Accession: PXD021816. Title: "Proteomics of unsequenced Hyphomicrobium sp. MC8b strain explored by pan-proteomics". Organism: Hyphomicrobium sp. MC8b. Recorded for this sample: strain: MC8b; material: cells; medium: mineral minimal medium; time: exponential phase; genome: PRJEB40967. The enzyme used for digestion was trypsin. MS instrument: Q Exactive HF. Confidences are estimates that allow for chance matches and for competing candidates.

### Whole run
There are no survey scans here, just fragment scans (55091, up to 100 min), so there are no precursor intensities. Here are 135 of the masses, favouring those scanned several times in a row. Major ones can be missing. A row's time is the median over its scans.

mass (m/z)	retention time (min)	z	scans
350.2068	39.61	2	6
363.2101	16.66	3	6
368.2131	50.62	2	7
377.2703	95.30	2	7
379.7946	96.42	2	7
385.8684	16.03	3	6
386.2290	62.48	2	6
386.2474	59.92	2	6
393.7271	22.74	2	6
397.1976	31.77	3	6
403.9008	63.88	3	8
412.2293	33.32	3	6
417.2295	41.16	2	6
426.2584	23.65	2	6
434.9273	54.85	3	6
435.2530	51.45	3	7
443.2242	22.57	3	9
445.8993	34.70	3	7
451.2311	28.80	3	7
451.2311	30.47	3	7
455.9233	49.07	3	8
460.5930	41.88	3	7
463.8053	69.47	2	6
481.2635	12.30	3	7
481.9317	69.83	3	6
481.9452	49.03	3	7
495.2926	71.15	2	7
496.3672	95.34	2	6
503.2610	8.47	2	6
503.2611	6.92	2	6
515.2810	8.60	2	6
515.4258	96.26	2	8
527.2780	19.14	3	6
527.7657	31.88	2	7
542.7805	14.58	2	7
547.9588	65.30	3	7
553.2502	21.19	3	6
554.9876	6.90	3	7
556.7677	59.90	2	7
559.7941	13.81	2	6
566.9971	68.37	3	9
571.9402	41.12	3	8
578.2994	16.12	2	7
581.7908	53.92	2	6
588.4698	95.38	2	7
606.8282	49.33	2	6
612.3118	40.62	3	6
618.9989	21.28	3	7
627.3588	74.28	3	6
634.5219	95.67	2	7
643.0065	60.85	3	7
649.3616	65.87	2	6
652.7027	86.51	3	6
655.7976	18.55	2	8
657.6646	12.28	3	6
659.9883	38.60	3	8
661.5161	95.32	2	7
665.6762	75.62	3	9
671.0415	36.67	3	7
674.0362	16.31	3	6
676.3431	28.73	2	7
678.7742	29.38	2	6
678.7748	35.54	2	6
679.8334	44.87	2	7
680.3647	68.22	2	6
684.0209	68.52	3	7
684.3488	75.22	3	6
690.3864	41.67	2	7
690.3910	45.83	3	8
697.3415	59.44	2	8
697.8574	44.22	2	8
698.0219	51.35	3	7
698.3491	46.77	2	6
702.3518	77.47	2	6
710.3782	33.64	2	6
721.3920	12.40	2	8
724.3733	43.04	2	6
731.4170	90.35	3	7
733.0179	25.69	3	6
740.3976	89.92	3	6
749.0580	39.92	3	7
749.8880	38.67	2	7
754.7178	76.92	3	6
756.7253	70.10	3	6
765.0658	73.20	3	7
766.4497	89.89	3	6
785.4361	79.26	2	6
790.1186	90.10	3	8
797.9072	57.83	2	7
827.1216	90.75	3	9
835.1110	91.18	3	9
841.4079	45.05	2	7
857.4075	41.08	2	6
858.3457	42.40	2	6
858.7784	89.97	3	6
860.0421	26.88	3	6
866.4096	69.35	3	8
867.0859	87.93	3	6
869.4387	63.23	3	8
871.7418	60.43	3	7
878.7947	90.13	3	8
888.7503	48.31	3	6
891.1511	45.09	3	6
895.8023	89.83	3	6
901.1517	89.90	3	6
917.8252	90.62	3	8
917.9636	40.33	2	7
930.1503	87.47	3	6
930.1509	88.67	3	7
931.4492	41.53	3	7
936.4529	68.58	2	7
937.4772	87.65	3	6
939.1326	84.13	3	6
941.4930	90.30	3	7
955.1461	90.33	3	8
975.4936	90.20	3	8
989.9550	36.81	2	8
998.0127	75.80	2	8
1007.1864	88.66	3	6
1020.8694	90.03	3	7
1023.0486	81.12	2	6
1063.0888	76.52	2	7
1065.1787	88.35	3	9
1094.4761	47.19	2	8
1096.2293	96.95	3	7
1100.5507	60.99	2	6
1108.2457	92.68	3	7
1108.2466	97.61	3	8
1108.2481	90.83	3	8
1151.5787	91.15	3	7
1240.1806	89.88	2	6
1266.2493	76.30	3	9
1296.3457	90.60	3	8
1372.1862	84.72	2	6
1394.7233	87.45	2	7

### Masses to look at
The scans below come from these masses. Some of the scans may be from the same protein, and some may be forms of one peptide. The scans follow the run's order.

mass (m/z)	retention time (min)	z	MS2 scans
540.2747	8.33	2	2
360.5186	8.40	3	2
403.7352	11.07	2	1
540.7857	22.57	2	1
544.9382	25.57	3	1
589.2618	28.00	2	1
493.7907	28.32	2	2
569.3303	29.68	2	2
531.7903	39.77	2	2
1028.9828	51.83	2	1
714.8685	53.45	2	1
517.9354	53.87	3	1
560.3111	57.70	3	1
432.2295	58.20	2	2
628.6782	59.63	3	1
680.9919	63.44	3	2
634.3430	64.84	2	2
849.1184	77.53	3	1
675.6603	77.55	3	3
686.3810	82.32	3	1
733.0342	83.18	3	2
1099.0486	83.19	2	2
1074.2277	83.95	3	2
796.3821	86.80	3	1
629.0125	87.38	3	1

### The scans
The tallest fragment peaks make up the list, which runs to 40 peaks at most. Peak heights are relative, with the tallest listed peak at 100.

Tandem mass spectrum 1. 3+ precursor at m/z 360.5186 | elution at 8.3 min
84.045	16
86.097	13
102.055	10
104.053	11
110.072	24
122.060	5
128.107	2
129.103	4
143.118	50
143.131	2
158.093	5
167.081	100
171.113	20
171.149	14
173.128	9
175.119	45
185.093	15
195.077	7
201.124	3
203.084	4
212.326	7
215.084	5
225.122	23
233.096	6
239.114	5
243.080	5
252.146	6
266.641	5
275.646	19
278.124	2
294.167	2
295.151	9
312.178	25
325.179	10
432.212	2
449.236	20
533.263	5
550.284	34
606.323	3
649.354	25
Interpretation: EMAVVTHHR - firm
Identified fragments: 175.12 y1; 312.18 y2; 449.24 y3; 225.12 y3++; 550.28 y4; 275.65 y4++; 649.35 y5; 325.18 y5++; 158.09 y1-NH3; 294.17 y2-H2O; 295.15 y2-NH3; 432.21 y3-NH3; 533.26 y4-NH3; 266.64 y4-H2O++; 243.08 b2-H2O; 102.06 a1; 233.10 a2; 143.12 internal AV-CO; 171.11 internal AV; 173.13 internal VT-CO; 201.12 internal VT; 203.08 internal MA; 239.11 internal TH; 84.05 Imm-E-H2O; 104.05 Imm-M; 110.07 Imm-H

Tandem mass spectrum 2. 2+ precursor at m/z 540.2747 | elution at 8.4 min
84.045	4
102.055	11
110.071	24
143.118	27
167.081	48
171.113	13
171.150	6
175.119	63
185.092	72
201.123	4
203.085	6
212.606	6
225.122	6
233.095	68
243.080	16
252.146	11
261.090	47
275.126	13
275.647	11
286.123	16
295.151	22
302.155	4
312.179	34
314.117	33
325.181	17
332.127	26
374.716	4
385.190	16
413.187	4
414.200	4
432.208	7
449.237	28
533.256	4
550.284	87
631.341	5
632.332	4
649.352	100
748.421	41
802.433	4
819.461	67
The same neutral mass as scan 1, in a different charge state and at about the same time. Shared peaks include that scan's y1, y2, y3, y4, y4++, y5 and y5++.
Interpretation: EMAVVTHHR - firm
Identified fragments: 175.12 y1; 312.18 y2; 449.24 y3; 550.28 y4; 275.65 y4++; 649.35 y5; 325.18 y5++; 748.42 y6; 374.72 y6++; 819.46 y7; 261.09 b2; 332.13 b3; 295.15 y2-NH3; 432.21 y3-NH3; 533.26 y4-NH3; 631.34 y5-H2O; 632.33 y5-NH3; 802.43 y7-NH3; 243.08 b2-H2O; 314.12 b3-H2O; 413.19 b4-H2O; 102.06 a1; 233.10 a2; 143.12 internal AV-CO; 171.11 internal AV; 201.12 internal VT; 203.09 internal MA; 275.13 internal HH; 302.16 internal MAV; 84.05 Imm-E-H2O; 110.07 Imm-H

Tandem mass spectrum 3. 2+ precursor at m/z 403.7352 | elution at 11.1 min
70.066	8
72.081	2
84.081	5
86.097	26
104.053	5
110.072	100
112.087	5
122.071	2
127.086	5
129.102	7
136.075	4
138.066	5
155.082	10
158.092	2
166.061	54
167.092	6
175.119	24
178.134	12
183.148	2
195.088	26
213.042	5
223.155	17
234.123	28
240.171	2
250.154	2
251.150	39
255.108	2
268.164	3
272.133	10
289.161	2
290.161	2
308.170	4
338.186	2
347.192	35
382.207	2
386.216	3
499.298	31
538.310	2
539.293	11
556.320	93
Interpretation: IHGPINR - good
Identified fragments: 175.12 y1; 289.16 y2; 499.30 y4; 250.15 y4++; 556.32 y5; 347.19 y6++; 251.15 b2; 308.17 b3; 158.09 y1-NH3; 272.13 y2-NH3; 539.29 y5-NH3; 290.16 b3-H2O; 223.16 a2; 127.09 internal GP-CO; 155.08 internal GP; 167.09 internal HG-CO; 195.09 internal HG; 268.16 internal GPI; 382.21 internal GPIN; 70.07 Imm-P; 86.10 Imm-L/I; 110.07 Imm-H; 112.09 Imm-R-NH3

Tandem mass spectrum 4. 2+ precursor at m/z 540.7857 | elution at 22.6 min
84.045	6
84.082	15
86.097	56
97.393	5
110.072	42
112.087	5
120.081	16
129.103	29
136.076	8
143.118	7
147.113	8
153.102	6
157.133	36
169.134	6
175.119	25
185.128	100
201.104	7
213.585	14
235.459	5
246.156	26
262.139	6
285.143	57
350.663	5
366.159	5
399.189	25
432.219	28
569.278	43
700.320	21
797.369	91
Interpretation: IAVPMHGEAR - tentative / LAVPMHGEAR - tentative
I/L variants: identical fragment masses.
Identified fragments (top candidate): 175.12 y1; 246.16 y2; 432.22 y4; 569.28 y5; 285.14 y5++; 700.32 y6; 350.66 y6++; 797.37 y7; 399.19 y7++; 185.13 b2; 157.13 a2; 366.16 internal PMH; 84.05 Imm-E-H2O; 86.10 Imm-L/I; 110.07 Imm-H; 112.09 Imm-R-NH3

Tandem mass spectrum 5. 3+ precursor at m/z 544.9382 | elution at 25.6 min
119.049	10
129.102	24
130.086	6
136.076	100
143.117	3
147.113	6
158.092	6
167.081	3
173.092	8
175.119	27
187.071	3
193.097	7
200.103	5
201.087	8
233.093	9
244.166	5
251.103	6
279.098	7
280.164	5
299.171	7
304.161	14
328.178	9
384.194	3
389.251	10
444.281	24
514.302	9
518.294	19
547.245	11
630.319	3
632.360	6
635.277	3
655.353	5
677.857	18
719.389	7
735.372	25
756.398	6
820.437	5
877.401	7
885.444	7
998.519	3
Interpretation: YDAERIETHETLR - firm
Identified fragments: 175.12 y1; 389.25 y3; 518.29 y4; 655.35 y5; 328.18 y5++; 756.40 y6; 885.44 y7; 998.52 y8; 677.86 y11++; 735.37 y12++; 279.10 b2; 635.28 b5; 877.40 b7; 158.09 y1-NH3; 251.10 a2; 173.09 internal AE-CO; 187.07 internal DA; 201.09 internal AE; 136.08 Imm-Y

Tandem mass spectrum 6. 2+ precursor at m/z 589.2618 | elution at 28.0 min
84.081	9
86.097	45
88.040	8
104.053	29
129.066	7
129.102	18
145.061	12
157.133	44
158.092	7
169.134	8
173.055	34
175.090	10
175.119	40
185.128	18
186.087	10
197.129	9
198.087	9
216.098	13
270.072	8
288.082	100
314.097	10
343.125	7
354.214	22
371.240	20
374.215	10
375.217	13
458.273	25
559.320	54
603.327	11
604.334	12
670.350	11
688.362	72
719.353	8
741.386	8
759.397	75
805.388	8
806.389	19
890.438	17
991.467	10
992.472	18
Interpretation: DGDMAETSPVR - firm
Identified fragments: 175.12 y1; 371.24 y3; 458.27 y4; 559.32 y5; 688.36 y6; 759.40 y7; 890.44 y8; 173.06 b2; 288.08 b3; 158.09 y1-NH3; 354.21 y3-NH3; 670.35 y6-H2O; 741.39 y7-H2O; 270.07 b3-H2O; 88.04 a1; 145.06 a2; 169.13 internal PV-CO; 197.13 internal PV; 104.05 Imm-M

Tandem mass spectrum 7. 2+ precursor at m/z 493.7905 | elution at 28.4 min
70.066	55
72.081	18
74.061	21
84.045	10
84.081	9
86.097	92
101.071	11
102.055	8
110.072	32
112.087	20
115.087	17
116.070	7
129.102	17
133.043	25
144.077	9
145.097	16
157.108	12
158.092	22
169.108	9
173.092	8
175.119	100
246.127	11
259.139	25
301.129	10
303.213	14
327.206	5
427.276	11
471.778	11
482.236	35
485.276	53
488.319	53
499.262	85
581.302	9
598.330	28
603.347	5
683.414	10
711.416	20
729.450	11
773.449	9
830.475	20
Interpretation: RGGIDVLTR - firm
Identified fragments: 175.12 y1; 488.32 y4; 603.35 y5; 773.45 y7; 830.48 y8; 499.26 b5; 598.33 b6; 711.42 b7; 157.11 y1-H2O; 158.09 y1-NH3; 259.14 y2-NH3; 482.24 b5-NH3; 581.30 b6-NH3; 485.28 precursor-NH3++; 72.08 Imm-V; 74.06 Imm-T; 86.10 Imm-L/I; 112.09 Imm-R-NH3

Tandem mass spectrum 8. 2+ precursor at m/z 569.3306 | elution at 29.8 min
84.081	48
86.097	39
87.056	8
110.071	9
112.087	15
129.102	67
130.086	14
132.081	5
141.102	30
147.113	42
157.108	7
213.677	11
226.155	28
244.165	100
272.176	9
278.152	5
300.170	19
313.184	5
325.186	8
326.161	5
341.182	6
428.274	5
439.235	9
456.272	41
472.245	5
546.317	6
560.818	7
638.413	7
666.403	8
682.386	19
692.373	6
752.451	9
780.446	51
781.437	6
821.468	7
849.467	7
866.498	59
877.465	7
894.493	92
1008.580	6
Interpretation: LWRPLNNPK - firm
Identified fragments: 147.11 y1; 244.17 y2; 472.25 y4; 682.39 y6; 300.17 b2; 456.27 b3; 666.40 b5; 780.45 b6; 894.49 b7; 129.10 y1-H2O; 130.09 y1-NH3; 226.16 y2-H2O; 341.18 y3-NH3; 821.47 y7-NH3; 877.47 b7-NH3; 439.24 b7-NH3++; 272.18 a2; 428.27 a3; 638.41 a5; 752.45 a6; 866.50 a7; 560.82 precursor-NH3++; 325.19 internal PLN; 84.08 Imm-K-NH3; 86.10 Imm-L/I; 87.06 Imm-N; 112.09 Imm-R-NH3

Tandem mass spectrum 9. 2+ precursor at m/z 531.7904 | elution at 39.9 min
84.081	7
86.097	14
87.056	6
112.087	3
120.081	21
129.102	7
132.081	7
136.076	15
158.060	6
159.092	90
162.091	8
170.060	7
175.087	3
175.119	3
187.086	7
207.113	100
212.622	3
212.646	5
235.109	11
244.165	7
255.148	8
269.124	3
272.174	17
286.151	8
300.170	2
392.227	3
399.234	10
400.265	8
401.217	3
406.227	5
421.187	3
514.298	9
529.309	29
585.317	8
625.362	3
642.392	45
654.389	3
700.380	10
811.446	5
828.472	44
Interpretation: SFWIERPK - firm
Identified fragments: 244.17 y2; 400.27 y3; 529.31 y4; 642.39 y5; 828.47 y6; 235.11 b2; 421.19 b3; 129.10 y1-H2O; 625.36 y5-NH3; 811.45 y6-NH3; 406.23 y6-NH3++; 207.11 a2; 272.17 internal WI-CO; 286.15 internal ER; 300.17 internal WI; 399.23 internal IER; 585.32 internal WIER; 84.08 Imm-K-NH3; 86.10 Imm-L/I; 112.09 Imm-R-NH3; 120.08 Imm-F; 159.09 Imm-W

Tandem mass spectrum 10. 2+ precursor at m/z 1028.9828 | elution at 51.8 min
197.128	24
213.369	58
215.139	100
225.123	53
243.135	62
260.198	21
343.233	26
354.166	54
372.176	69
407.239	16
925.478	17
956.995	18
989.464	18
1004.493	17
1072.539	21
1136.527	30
Interpretation: EIELEDKFENM(+15.99)GAQM(+15.99)LK - good
Identified fragments: 260.20 y2; 407.24 y3; 243.14 b2; 372.18 b3; 1004.49 b8; 343.23 y3-CH4SO; 225.12 b2-H2O; 354.17 b3-H2O; 215.14 a2

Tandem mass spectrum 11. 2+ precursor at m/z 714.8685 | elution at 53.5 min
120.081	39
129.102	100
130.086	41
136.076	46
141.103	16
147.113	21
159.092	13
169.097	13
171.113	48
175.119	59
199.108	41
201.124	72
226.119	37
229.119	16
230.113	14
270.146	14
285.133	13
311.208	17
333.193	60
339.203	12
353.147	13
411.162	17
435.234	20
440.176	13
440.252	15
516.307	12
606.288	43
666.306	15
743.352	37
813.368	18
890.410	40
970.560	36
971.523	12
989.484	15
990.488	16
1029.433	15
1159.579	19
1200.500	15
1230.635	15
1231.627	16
Interpretation: TPAGLVFHTGDWK - firm
Identified fragments: 147.11 y1; 333.19 y2; 606.29 y5; 743.35 y6; 890.41 y7; 989.48 y8; 1159.58 y10; 1230.64 y11; 199.11 b2; 270.15 b3; 440.25 b5; 129.10 y1-H2O; 130.09 y1-NH3; 171.11 a2; 141.10 internal PA-CO; 169.10 internal PA; 226.12 internal PAG; 285.13 internal FH; 339.20 internal PAGL; 411.16 internal HTGD; 120.08 Imm-F; 159.09 Imm-W; 990.49 y8 iso1

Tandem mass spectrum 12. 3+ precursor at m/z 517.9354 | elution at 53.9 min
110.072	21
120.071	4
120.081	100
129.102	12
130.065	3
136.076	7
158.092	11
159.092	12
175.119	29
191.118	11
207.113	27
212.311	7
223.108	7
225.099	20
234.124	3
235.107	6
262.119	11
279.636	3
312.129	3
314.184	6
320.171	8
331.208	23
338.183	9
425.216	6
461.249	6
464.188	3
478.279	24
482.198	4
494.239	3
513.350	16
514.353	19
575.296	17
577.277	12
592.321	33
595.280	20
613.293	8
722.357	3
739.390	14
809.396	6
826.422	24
Interpretation: LSHSSTISFNFGVR - firm
Identified fragments: 175.12 y1; 331.21 y3; 478.28 y4; 592.32 y5; 739.39 y6; 826.42 y7; 338.18 b3; 425.22 b4; 613.29 b6; 158.09 y1-NH3; 314.18 y3-NH3; 461.25 y4-NH3; 575.30 y5-NH3; 722.36 y6-NH3; 809.40 y7-NH3; 320.17 b3-H2O; 494.24 b5-H2O; 595.28 b6-H2O; 207.11 internal SF-CO; 225.10 internal SH; 234.12 internal FN-CO; 235.11 internal SF; 262.12 internal FN; 312.13 internal SHS; 110.07 Imm-H; 120.08 Imm-F

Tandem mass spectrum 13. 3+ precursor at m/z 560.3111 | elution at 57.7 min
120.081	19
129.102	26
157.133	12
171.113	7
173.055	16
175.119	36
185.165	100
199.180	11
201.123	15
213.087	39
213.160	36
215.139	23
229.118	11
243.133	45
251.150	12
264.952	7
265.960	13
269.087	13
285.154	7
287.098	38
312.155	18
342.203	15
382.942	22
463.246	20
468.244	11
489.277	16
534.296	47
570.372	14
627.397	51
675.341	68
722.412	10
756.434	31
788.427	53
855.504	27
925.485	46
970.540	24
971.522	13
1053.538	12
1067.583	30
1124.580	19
Interpretation: DGNLIVPDVEGPVKAR - firm
Identified fragments: 175.12 y1; 570.37 y5; 627.40 y6; 756.43 y7; 855.50 y8; 1067.58 y10; 534.30 y10++; 173.06 b2; 287.10 b3; 269.09 b3-H2O; 285.15 internal GNL; 312.16 internal VPD

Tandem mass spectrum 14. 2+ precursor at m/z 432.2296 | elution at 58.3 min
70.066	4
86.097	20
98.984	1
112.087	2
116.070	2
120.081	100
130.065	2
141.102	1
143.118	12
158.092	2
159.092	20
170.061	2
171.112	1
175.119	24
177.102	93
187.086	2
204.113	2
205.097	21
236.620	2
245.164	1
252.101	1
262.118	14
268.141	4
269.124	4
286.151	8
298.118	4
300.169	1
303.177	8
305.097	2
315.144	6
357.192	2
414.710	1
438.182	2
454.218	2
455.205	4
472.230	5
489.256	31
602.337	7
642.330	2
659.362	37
Interpretation: GFGLWQR - firm
Identified fragments: 175.12 y1; 303.18 y2; 489.26 y3; 602.34 y4; 659.36 y5; 205.10 b2; 262.12 b3; 158.09 y1-NH3; 286.15 y2-NH3; 472.23 y3-NH3; 642.33 y5-NH3; 187.09 b2-H2O; 357.19 b4-H2O; 177.10 a2; 143.12 internal GL-CO; 171.11 internal GL; 300.17 internal LW; 315.14 internal WQ; 86.10 Imm-L/I; 112.09 Imm-R-NH3; 120.08 Imm-F; 159.09 Imm-W

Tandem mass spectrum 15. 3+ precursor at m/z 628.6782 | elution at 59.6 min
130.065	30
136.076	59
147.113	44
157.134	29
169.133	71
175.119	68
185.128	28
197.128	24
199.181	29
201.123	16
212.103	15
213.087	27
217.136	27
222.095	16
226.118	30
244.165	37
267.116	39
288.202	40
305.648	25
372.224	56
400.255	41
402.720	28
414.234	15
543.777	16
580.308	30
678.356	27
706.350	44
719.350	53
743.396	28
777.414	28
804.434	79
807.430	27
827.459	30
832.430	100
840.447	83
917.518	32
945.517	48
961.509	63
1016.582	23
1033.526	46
Interpretation: LYRDGNLIVPDVEGPVK - firm
Identified fragments: 147.11 y1; 400.26 y4; 743.40 y7; 840.45 y8; 804.43 y15++; 217.14 b3++; 719.35 b6; 832.43 b7; 945.52 b8; 917.52 a8; 136.08 Imm-Y

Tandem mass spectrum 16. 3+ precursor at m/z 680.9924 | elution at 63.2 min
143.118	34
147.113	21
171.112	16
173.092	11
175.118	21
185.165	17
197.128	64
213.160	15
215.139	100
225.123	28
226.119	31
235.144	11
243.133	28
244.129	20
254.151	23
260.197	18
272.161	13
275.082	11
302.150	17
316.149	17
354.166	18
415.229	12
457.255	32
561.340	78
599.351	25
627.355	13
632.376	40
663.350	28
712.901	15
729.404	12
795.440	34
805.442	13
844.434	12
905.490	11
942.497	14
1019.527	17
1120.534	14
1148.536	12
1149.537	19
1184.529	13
Interpretation: EIELEDKFENMGAQM(+15.99)LK - good
Identified fragments: 147.11 y1; 260.20 y2; 663.35 y6; 243.13 b2; 599.35 y6-CH4SO; 844.43 y8-CH4SO; 225.12 b2-H2O; 354.17 b3-H2O; 215.14 a2
Likely co-fragmented peptide: GITANC(+57.02)IAPGFIK [z=2] - 171.11 b2; 272.16 b3; 561.34 y5; 632.38 y6; 905.49 y8; 1019.53 y9

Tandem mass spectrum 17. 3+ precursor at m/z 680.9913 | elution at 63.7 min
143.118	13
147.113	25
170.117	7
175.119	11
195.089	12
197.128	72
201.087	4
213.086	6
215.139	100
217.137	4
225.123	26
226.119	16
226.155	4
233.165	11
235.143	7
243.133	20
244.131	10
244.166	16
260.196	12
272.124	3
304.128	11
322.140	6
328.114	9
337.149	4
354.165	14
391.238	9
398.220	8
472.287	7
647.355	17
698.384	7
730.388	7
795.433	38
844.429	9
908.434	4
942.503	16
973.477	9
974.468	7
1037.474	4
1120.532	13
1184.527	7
The same precursor as scan 16. A modification may sit on another residue here, which would move the fragments between the two sites. Shared peaks include scan 16's b2, y1 and y2.
Interpretation: EIELEDKFENM(+15.99)GAQMLK - firm
Identified fragments: 147.11 y1; 260.20 y2; 391.24 y3; 647.36 y6; 908.43 y8; 1037.47 y9; 243.13 b2; 730.39 y7-CH4SO; 844.43 y8-CH4SO; 973.48 y9-CH4SO; 225.12 b2-H2O; 354.17 b3-H2O; 215.14 a2; 244.13 internal DK

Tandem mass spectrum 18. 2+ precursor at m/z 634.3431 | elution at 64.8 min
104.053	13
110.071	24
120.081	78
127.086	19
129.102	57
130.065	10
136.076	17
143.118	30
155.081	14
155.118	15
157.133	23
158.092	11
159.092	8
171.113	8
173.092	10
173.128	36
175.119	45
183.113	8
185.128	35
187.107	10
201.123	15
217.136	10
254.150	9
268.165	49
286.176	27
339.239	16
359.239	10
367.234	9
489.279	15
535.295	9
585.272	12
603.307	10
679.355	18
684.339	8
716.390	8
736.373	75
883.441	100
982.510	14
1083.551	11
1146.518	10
Interpretation: LATVFGGSGFVGR - firm
Identified fragments: 175.12 y1; 535.30 y5; 679.36 y7; 736.37 y8; 883.44 y9; 982.51 y10; 1083.55 y11; 185.13 b2; 286.18 b3; 158.09 y1-NH3; 268.17 b3-H2O; 367.23 b4-H2O; 157.13 a2; 155.08 internal AT-H2O; 173.09 internal AT; 173.13 internal TV-CO; 183.11 internal TV-H2O; 201.12 internal TV; 120.08 Imm-F

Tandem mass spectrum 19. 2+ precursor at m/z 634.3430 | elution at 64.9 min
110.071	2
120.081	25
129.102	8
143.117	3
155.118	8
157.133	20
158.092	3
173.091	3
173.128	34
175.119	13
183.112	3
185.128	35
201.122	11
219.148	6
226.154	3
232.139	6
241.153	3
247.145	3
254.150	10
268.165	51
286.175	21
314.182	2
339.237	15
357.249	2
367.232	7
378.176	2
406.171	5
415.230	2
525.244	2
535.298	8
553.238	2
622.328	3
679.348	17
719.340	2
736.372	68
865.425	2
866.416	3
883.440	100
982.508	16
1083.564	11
Same precursor as scan 18 and at about the same time. Shared peaks include that scan's b3, y1, y5, y7, y8, y9, y10 and y11.
Interpretation: LATVFGGSGFVGR - firm
Identified fragments: 175.12 y1; 232.14 y2; 535.30 y5; 622.33 y6; 679.35 y7; 736.37 y8; 883.44 y9; 982.51 y10; 1083.56 y11; 185.13 b2; 286.18 b3; 158.09 y1-NH3; 314.18 y3-NH3; 719.34 y8-NH3; 865.43 y9-H2O; 866.42 y9-NH3; 268.17 b3-H2O; 367.23 b4-H2O; 157.13 a2; 173.09 internal AT; 173.13 internal TV-CO; 183.11 internal TV-H2O; 201.12 internal TV; 219.15 internal VF-CO; 247.15 internal VF; 120.08 Imm-F

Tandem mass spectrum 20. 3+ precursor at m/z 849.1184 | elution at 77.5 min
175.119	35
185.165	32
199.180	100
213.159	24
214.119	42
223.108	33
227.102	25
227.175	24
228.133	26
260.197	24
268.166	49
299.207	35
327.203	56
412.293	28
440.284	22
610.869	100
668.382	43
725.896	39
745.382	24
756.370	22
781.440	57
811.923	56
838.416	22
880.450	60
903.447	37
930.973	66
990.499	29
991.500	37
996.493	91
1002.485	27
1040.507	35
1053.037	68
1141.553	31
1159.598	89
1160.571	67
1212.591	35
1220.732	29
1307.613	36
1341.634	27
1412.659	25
Interpretation: LIGGVIMTHGDDDGLRLPPMIAPR picked at isotope +1 - good
Identified fragments: 175.12 y1; 781.44 y7; 1220.73 y11; 610.87 y11++; 668.38 y12++; 725.90 y13++; 811.92 y15++; 880.45 y16++; 996.49 y18++; 1053.04 y19++; 1159.60 y22++; 227.18 b2; 440.28 b5; 199.18 a2; 412.29 a5; 185.17 internal VI-CO; 213.16 internal VI; 214.12 internal GGV; 228.13 internal IGG; 327.20 internal IGGV

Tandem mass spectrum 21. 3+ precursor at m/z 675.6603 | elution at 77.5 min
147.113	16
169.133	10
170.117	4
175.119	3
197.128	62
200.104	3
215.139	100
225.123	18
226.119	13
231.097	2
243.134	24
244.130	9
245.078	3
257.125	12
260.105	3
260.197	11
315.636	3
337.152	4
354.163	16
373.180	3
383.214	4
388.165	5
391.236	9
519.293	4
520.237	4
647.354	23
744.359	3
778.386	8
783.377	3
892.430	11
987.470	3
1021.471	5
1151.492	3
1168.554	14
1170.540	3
Against scan 17, the neutral mass is about 15.99 Da lighter. Shared peaks include that scan's b2, y1, y2, y3 and y6. Moved by the same mass: scan 17's y8 to 892.43, y9 to 1021.47.
Interpretation: EIELEDKFENMGAQMLK - firm
Identified fragments: 147.11 y1; 260.20 y2; 391.24 y3; 519.29 y4; 647.35 y6; 778.39 y7; 892.43 y8; 1021.47 y9; 1168.55 y10; 243.13 b2; 225.12 b2-H2O; 354.16 b3-H2O; 987.47 b8-NH3; 215.14 a2; 200.10 internal AQ; 244.13 internal DK; 245.08 internal ED; 257.13 internal GAQ; 260.11 internal QM; 388.17 internal MGAQ; 520.24 internal EDKF

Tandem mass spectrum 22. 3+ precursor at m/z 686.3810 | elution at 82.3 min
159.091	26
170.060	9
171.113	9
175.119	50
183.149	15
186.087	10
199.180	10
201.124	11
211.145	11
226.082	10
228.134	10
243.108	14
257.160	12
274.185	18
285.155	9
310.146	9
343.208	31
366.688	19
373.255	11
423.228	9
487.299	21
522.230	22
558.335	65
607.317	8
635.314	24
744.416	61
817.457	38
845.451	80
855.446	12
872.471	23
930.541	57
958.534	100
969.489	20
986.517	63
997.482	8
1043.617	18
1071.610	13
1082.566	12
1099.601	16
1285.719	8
Interpretation: no confident match

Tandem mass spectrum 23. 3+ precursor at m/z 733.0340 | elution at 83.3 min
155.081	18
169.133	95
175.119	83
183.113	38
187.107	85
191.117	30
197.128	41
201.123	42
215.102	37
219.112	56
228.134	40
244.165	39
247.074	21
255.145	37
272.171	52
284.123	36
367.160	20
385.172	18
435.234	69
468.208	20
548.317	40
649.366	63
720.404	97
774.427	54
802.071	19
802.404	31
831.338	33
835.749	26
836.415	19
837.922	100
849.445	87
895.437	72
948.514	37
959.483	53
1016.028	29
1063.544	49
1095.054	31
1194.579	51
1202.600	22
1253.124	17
Interpretation: FAIAPGETTVM(+15.99)DVEATLYPR - tentative / FAIAP(+15.99)GETTVMDVEATLYPR - tentative
Localization is not certain.
Identified fragments (top candidate): 175.12 y1; 272.17 y2; 435.23 y3; 548.32 y4; 649.37 y5; 720.40 y6; 849.45 y7; 948.51 y8; 1063.54 y9; 219.11 b2; 255.15 y2-NH3; 191.12 a2; 284.12 internal PGE; 385.17 internal PGET

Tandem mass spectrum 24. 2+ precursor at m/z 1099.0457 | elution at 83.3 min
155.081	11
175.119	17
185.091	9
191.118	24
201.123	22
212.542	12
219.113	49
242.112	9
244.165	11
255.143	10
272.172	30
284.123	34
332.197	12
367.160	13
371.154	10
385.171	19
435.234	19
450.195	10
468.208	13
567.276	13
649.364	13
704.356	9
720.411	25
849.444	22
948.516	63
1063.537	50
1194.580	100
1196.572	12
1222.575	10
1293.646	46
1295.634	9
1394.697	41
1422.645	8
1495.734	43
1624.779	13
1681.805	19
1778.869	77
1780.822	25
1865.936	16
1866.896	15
Interpretation: FAIAP(+15.99)GETTVMDVEATLYPR - firm
Identified fragments: 175.12 y1; 272.17 y2; 435.23 y3; 649.36 y5; 849.44 y7; 948.52 y8; 1063.54 y9; 1194.58 y10; 1293.65 y11; 1394.70 y12; 1495.73 y13; 1624.78 y14; 1681.81 y15; 219.11 b2; 332.20 b3; 255.14 y2-NH3; 191.12 a2; 185.09 internal AP(+15.99); 201.12 internal TV; 242.11 internal AP(+15.99)G; 371.15 internal AP(+15.99)GE

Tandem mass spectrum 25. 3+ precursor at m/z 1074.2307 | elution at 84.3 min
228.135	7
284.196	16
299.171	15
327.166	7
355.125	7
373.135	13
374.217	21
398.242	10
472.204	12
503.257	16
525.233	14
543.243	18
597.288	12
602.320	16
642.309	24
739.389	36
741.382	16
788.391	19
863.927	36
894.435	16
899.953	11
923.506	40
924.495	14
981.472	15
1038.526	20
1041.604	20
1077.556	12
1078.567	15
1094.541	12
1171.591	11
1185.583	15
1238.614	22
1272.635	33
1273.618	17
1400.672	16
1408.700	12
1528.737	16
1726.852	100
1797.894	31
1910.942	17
Interpretation: AVEGAEVVINAVGILAPSGAQTFEALHAEGAAR picked at isotope +2 - speculative / AVEGAEVVIN(+0.98)AVGILAPSGAQTFEALHAEGAAR picked at isotope +1 - speculative
The extra dalton could be deamidation or an isotope peak.
Identified fragments (top candidate): 374.22 y4; 503.26 y5; 1171.59 y11; 1272.64 y12; 1400.67 y13; 1528.74 y15

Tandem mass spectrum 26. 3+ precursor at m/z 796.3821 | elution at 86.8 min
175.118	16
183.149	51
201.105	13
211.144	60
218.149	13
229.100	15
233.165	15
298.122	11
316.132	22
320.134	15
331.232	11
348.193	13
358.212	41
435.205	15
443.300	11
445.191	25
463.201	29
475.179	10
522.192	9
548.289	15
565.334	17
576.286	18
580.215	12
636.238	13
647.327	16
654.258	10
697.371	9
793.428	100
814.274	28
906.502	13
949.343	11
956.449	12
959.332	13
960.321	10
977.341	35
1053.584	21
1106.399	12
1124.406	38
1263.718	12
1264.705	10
Interpretation: unknown

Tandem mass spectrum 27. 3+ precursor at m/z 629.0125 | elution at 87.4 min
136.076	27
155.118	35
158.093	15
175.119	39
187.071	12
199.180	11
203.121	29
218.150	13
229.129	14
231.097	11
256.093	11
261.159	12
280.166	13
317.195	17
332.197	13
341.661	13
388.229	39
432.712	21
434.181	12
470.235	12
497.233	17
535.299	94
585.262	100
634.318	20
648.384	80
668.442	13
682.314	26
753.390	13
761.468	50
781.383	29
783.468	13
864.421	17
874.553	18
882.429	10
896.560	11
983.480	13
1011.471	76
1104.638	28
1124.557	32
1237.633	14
Interpretation: DRPTDPVTELLLFAAAR - firm
Identified fragments: 175.12 y1; 317.20 y3; 388.23 y4; 535.30 y5; 648.38 y6; 761.47 y7; 874.55 y8; 1104.64 y10; 470.24 b4; 585.26 b5; 682.31 b6; 341.66 b6++; 781.38 b7; 882.43 b8; 1011.47 b9; 1124.56 b10; 1237.63 b11; 158.09 y1-NH3; 229.13 y2-NH3; 864.42 b8-H2O; 432.71 b8-H2O++; 497.23 b9-H2O++; 753.39 a7; 983.48 a9; 231.10 internal TE; 261.16 internal LF; 332.20 internal LFA

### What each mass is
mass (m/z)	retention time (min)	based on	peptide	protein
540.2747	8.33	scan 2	EMAVVTHHR	proS
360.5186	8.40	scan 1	EMAVVTHHR	proS
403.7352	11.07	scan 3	IHGPINR	Glucans biosynthesis protein (A0A1I7NV53)
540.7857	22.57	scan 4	IAVPMHGEAR (I or L uncertain)	RNA-metabolising metallo-beta-lactamase (N0B5I8)
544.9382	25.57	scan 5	YDAERIETHETLR	tmk
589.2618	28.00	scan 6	DGDMAETSPVR	proS
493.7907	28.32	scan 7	RGGIDVLTR	Protoporphyrinogen oxidase (A0A1I7NGM7)
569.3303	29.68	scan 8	LWRPLNNPK	Glucans biosynthesis protein (A0A1I7NV53)
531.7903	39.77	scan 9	SFWIERPK	Glucans biosynthesis protein (A0A1I7NV53)
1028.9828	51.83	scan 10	EIELEDKFENM(+15.99)GAQM(+15.99)LK	-
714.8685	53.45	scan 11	TPAGLVFHTGDWK	RNA-metabolising metallo-beta-lactamase (N0B5I8)
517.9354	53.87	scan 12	LSHSSTISFNFGVR	Protoporphyrinogen oxidase (A0A1I7NGM7)
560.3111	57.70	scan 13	DGNLIVPDVEGPVKAR	RNA-metabolising metallo-beta-lactamase (N0B5I8)
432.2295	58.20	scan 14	GFGLWQR	Glucans biosynthesis protein (A0A1I7NV53)
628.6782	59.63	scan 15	LYRDGNLIVPDVEGPVK	RNA-metabolising metallo-beta-lactamase (N0B5I8)
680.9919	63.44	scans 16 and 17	EIELEDKFENM(+15.99)GAQMLK	-
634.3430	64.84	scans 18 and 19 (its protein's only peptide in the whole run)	LATVFGGSGFVGR	NADH dehydrogenase (A0A1I7MUV9) (rests on one peptide)
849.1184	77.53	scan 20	LIGGVIMTHGDDDGLRLPPMIAPR picked at isotope +1	proS
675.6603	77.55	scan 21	EIELEDKFENMGAQMLK	-
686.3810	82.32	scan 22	not assigned	-
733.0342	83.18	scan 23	FAIAPGETTVM(+15.99)DVEATLYPR (site uncertain)	Glucans biosynthesis protein (A0A1I7NV53)
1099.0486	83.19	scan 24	FAIAP(+15.99)GETTVMDVEATLYPR	Glucans biosynthesis protein (A0A1I7NV53)
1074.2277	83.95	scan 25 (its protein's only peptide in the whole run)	AVEGAEVVINAVGILAPSGAQTFEALHAEGAAR picked at isotope +2 (only a guess)	NADH dehydrogenase (A0A1I7MUV9), if the peptide is right (rests on one peptide)
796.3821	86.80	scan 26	not assigned	-
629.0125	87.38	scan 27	DRPTDPVTELLLFAAAR	tmk

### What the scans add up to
- Scans 1, 2, 6 and 20: 3 peptides of Proline--tRNA ligase (proS, A0A1I7NG91, Hyphomicrobium facile). These scans cover residues 24-34, 90-98 and 277-300 of its 511 residues.
- Scans 3, 8, 9, 14, 23 and 24: 5 peptides of Glucans biosynthesis protein (SAMN04488557_3724, A0A1I7NV53, Hyphomicrobium facile). These scans cover residues 187-193, 242-249, 272-291, 339-347 and 361-367 of its 547 residues.
- Scans 4, 11, 13 and 15: 4 peptides of RNA-metabolising metallo-beta-lactamase (HYPDE_28918, N0B5I8, Hyphomicrobium denitrificans). These scans cover residues 168-180, 399-408 and 452-470 of its 571 residues.
- Scans 5 and 27: 2 peptides of Thymidylate kinase (tmk, N0B6A0, Hyphomicrobium denitrificans). These scans cover residues 57-73 and 154-166 of its 209 residues.
- Scans 7 and 12: 2 peptides of Protoporphyrinogen oxidase (SAMN04488557_2103, A0A1I7NGM7, Hyphomicrobium facile). These scans cover residues 203-211 and 274-287 of its 434 residues.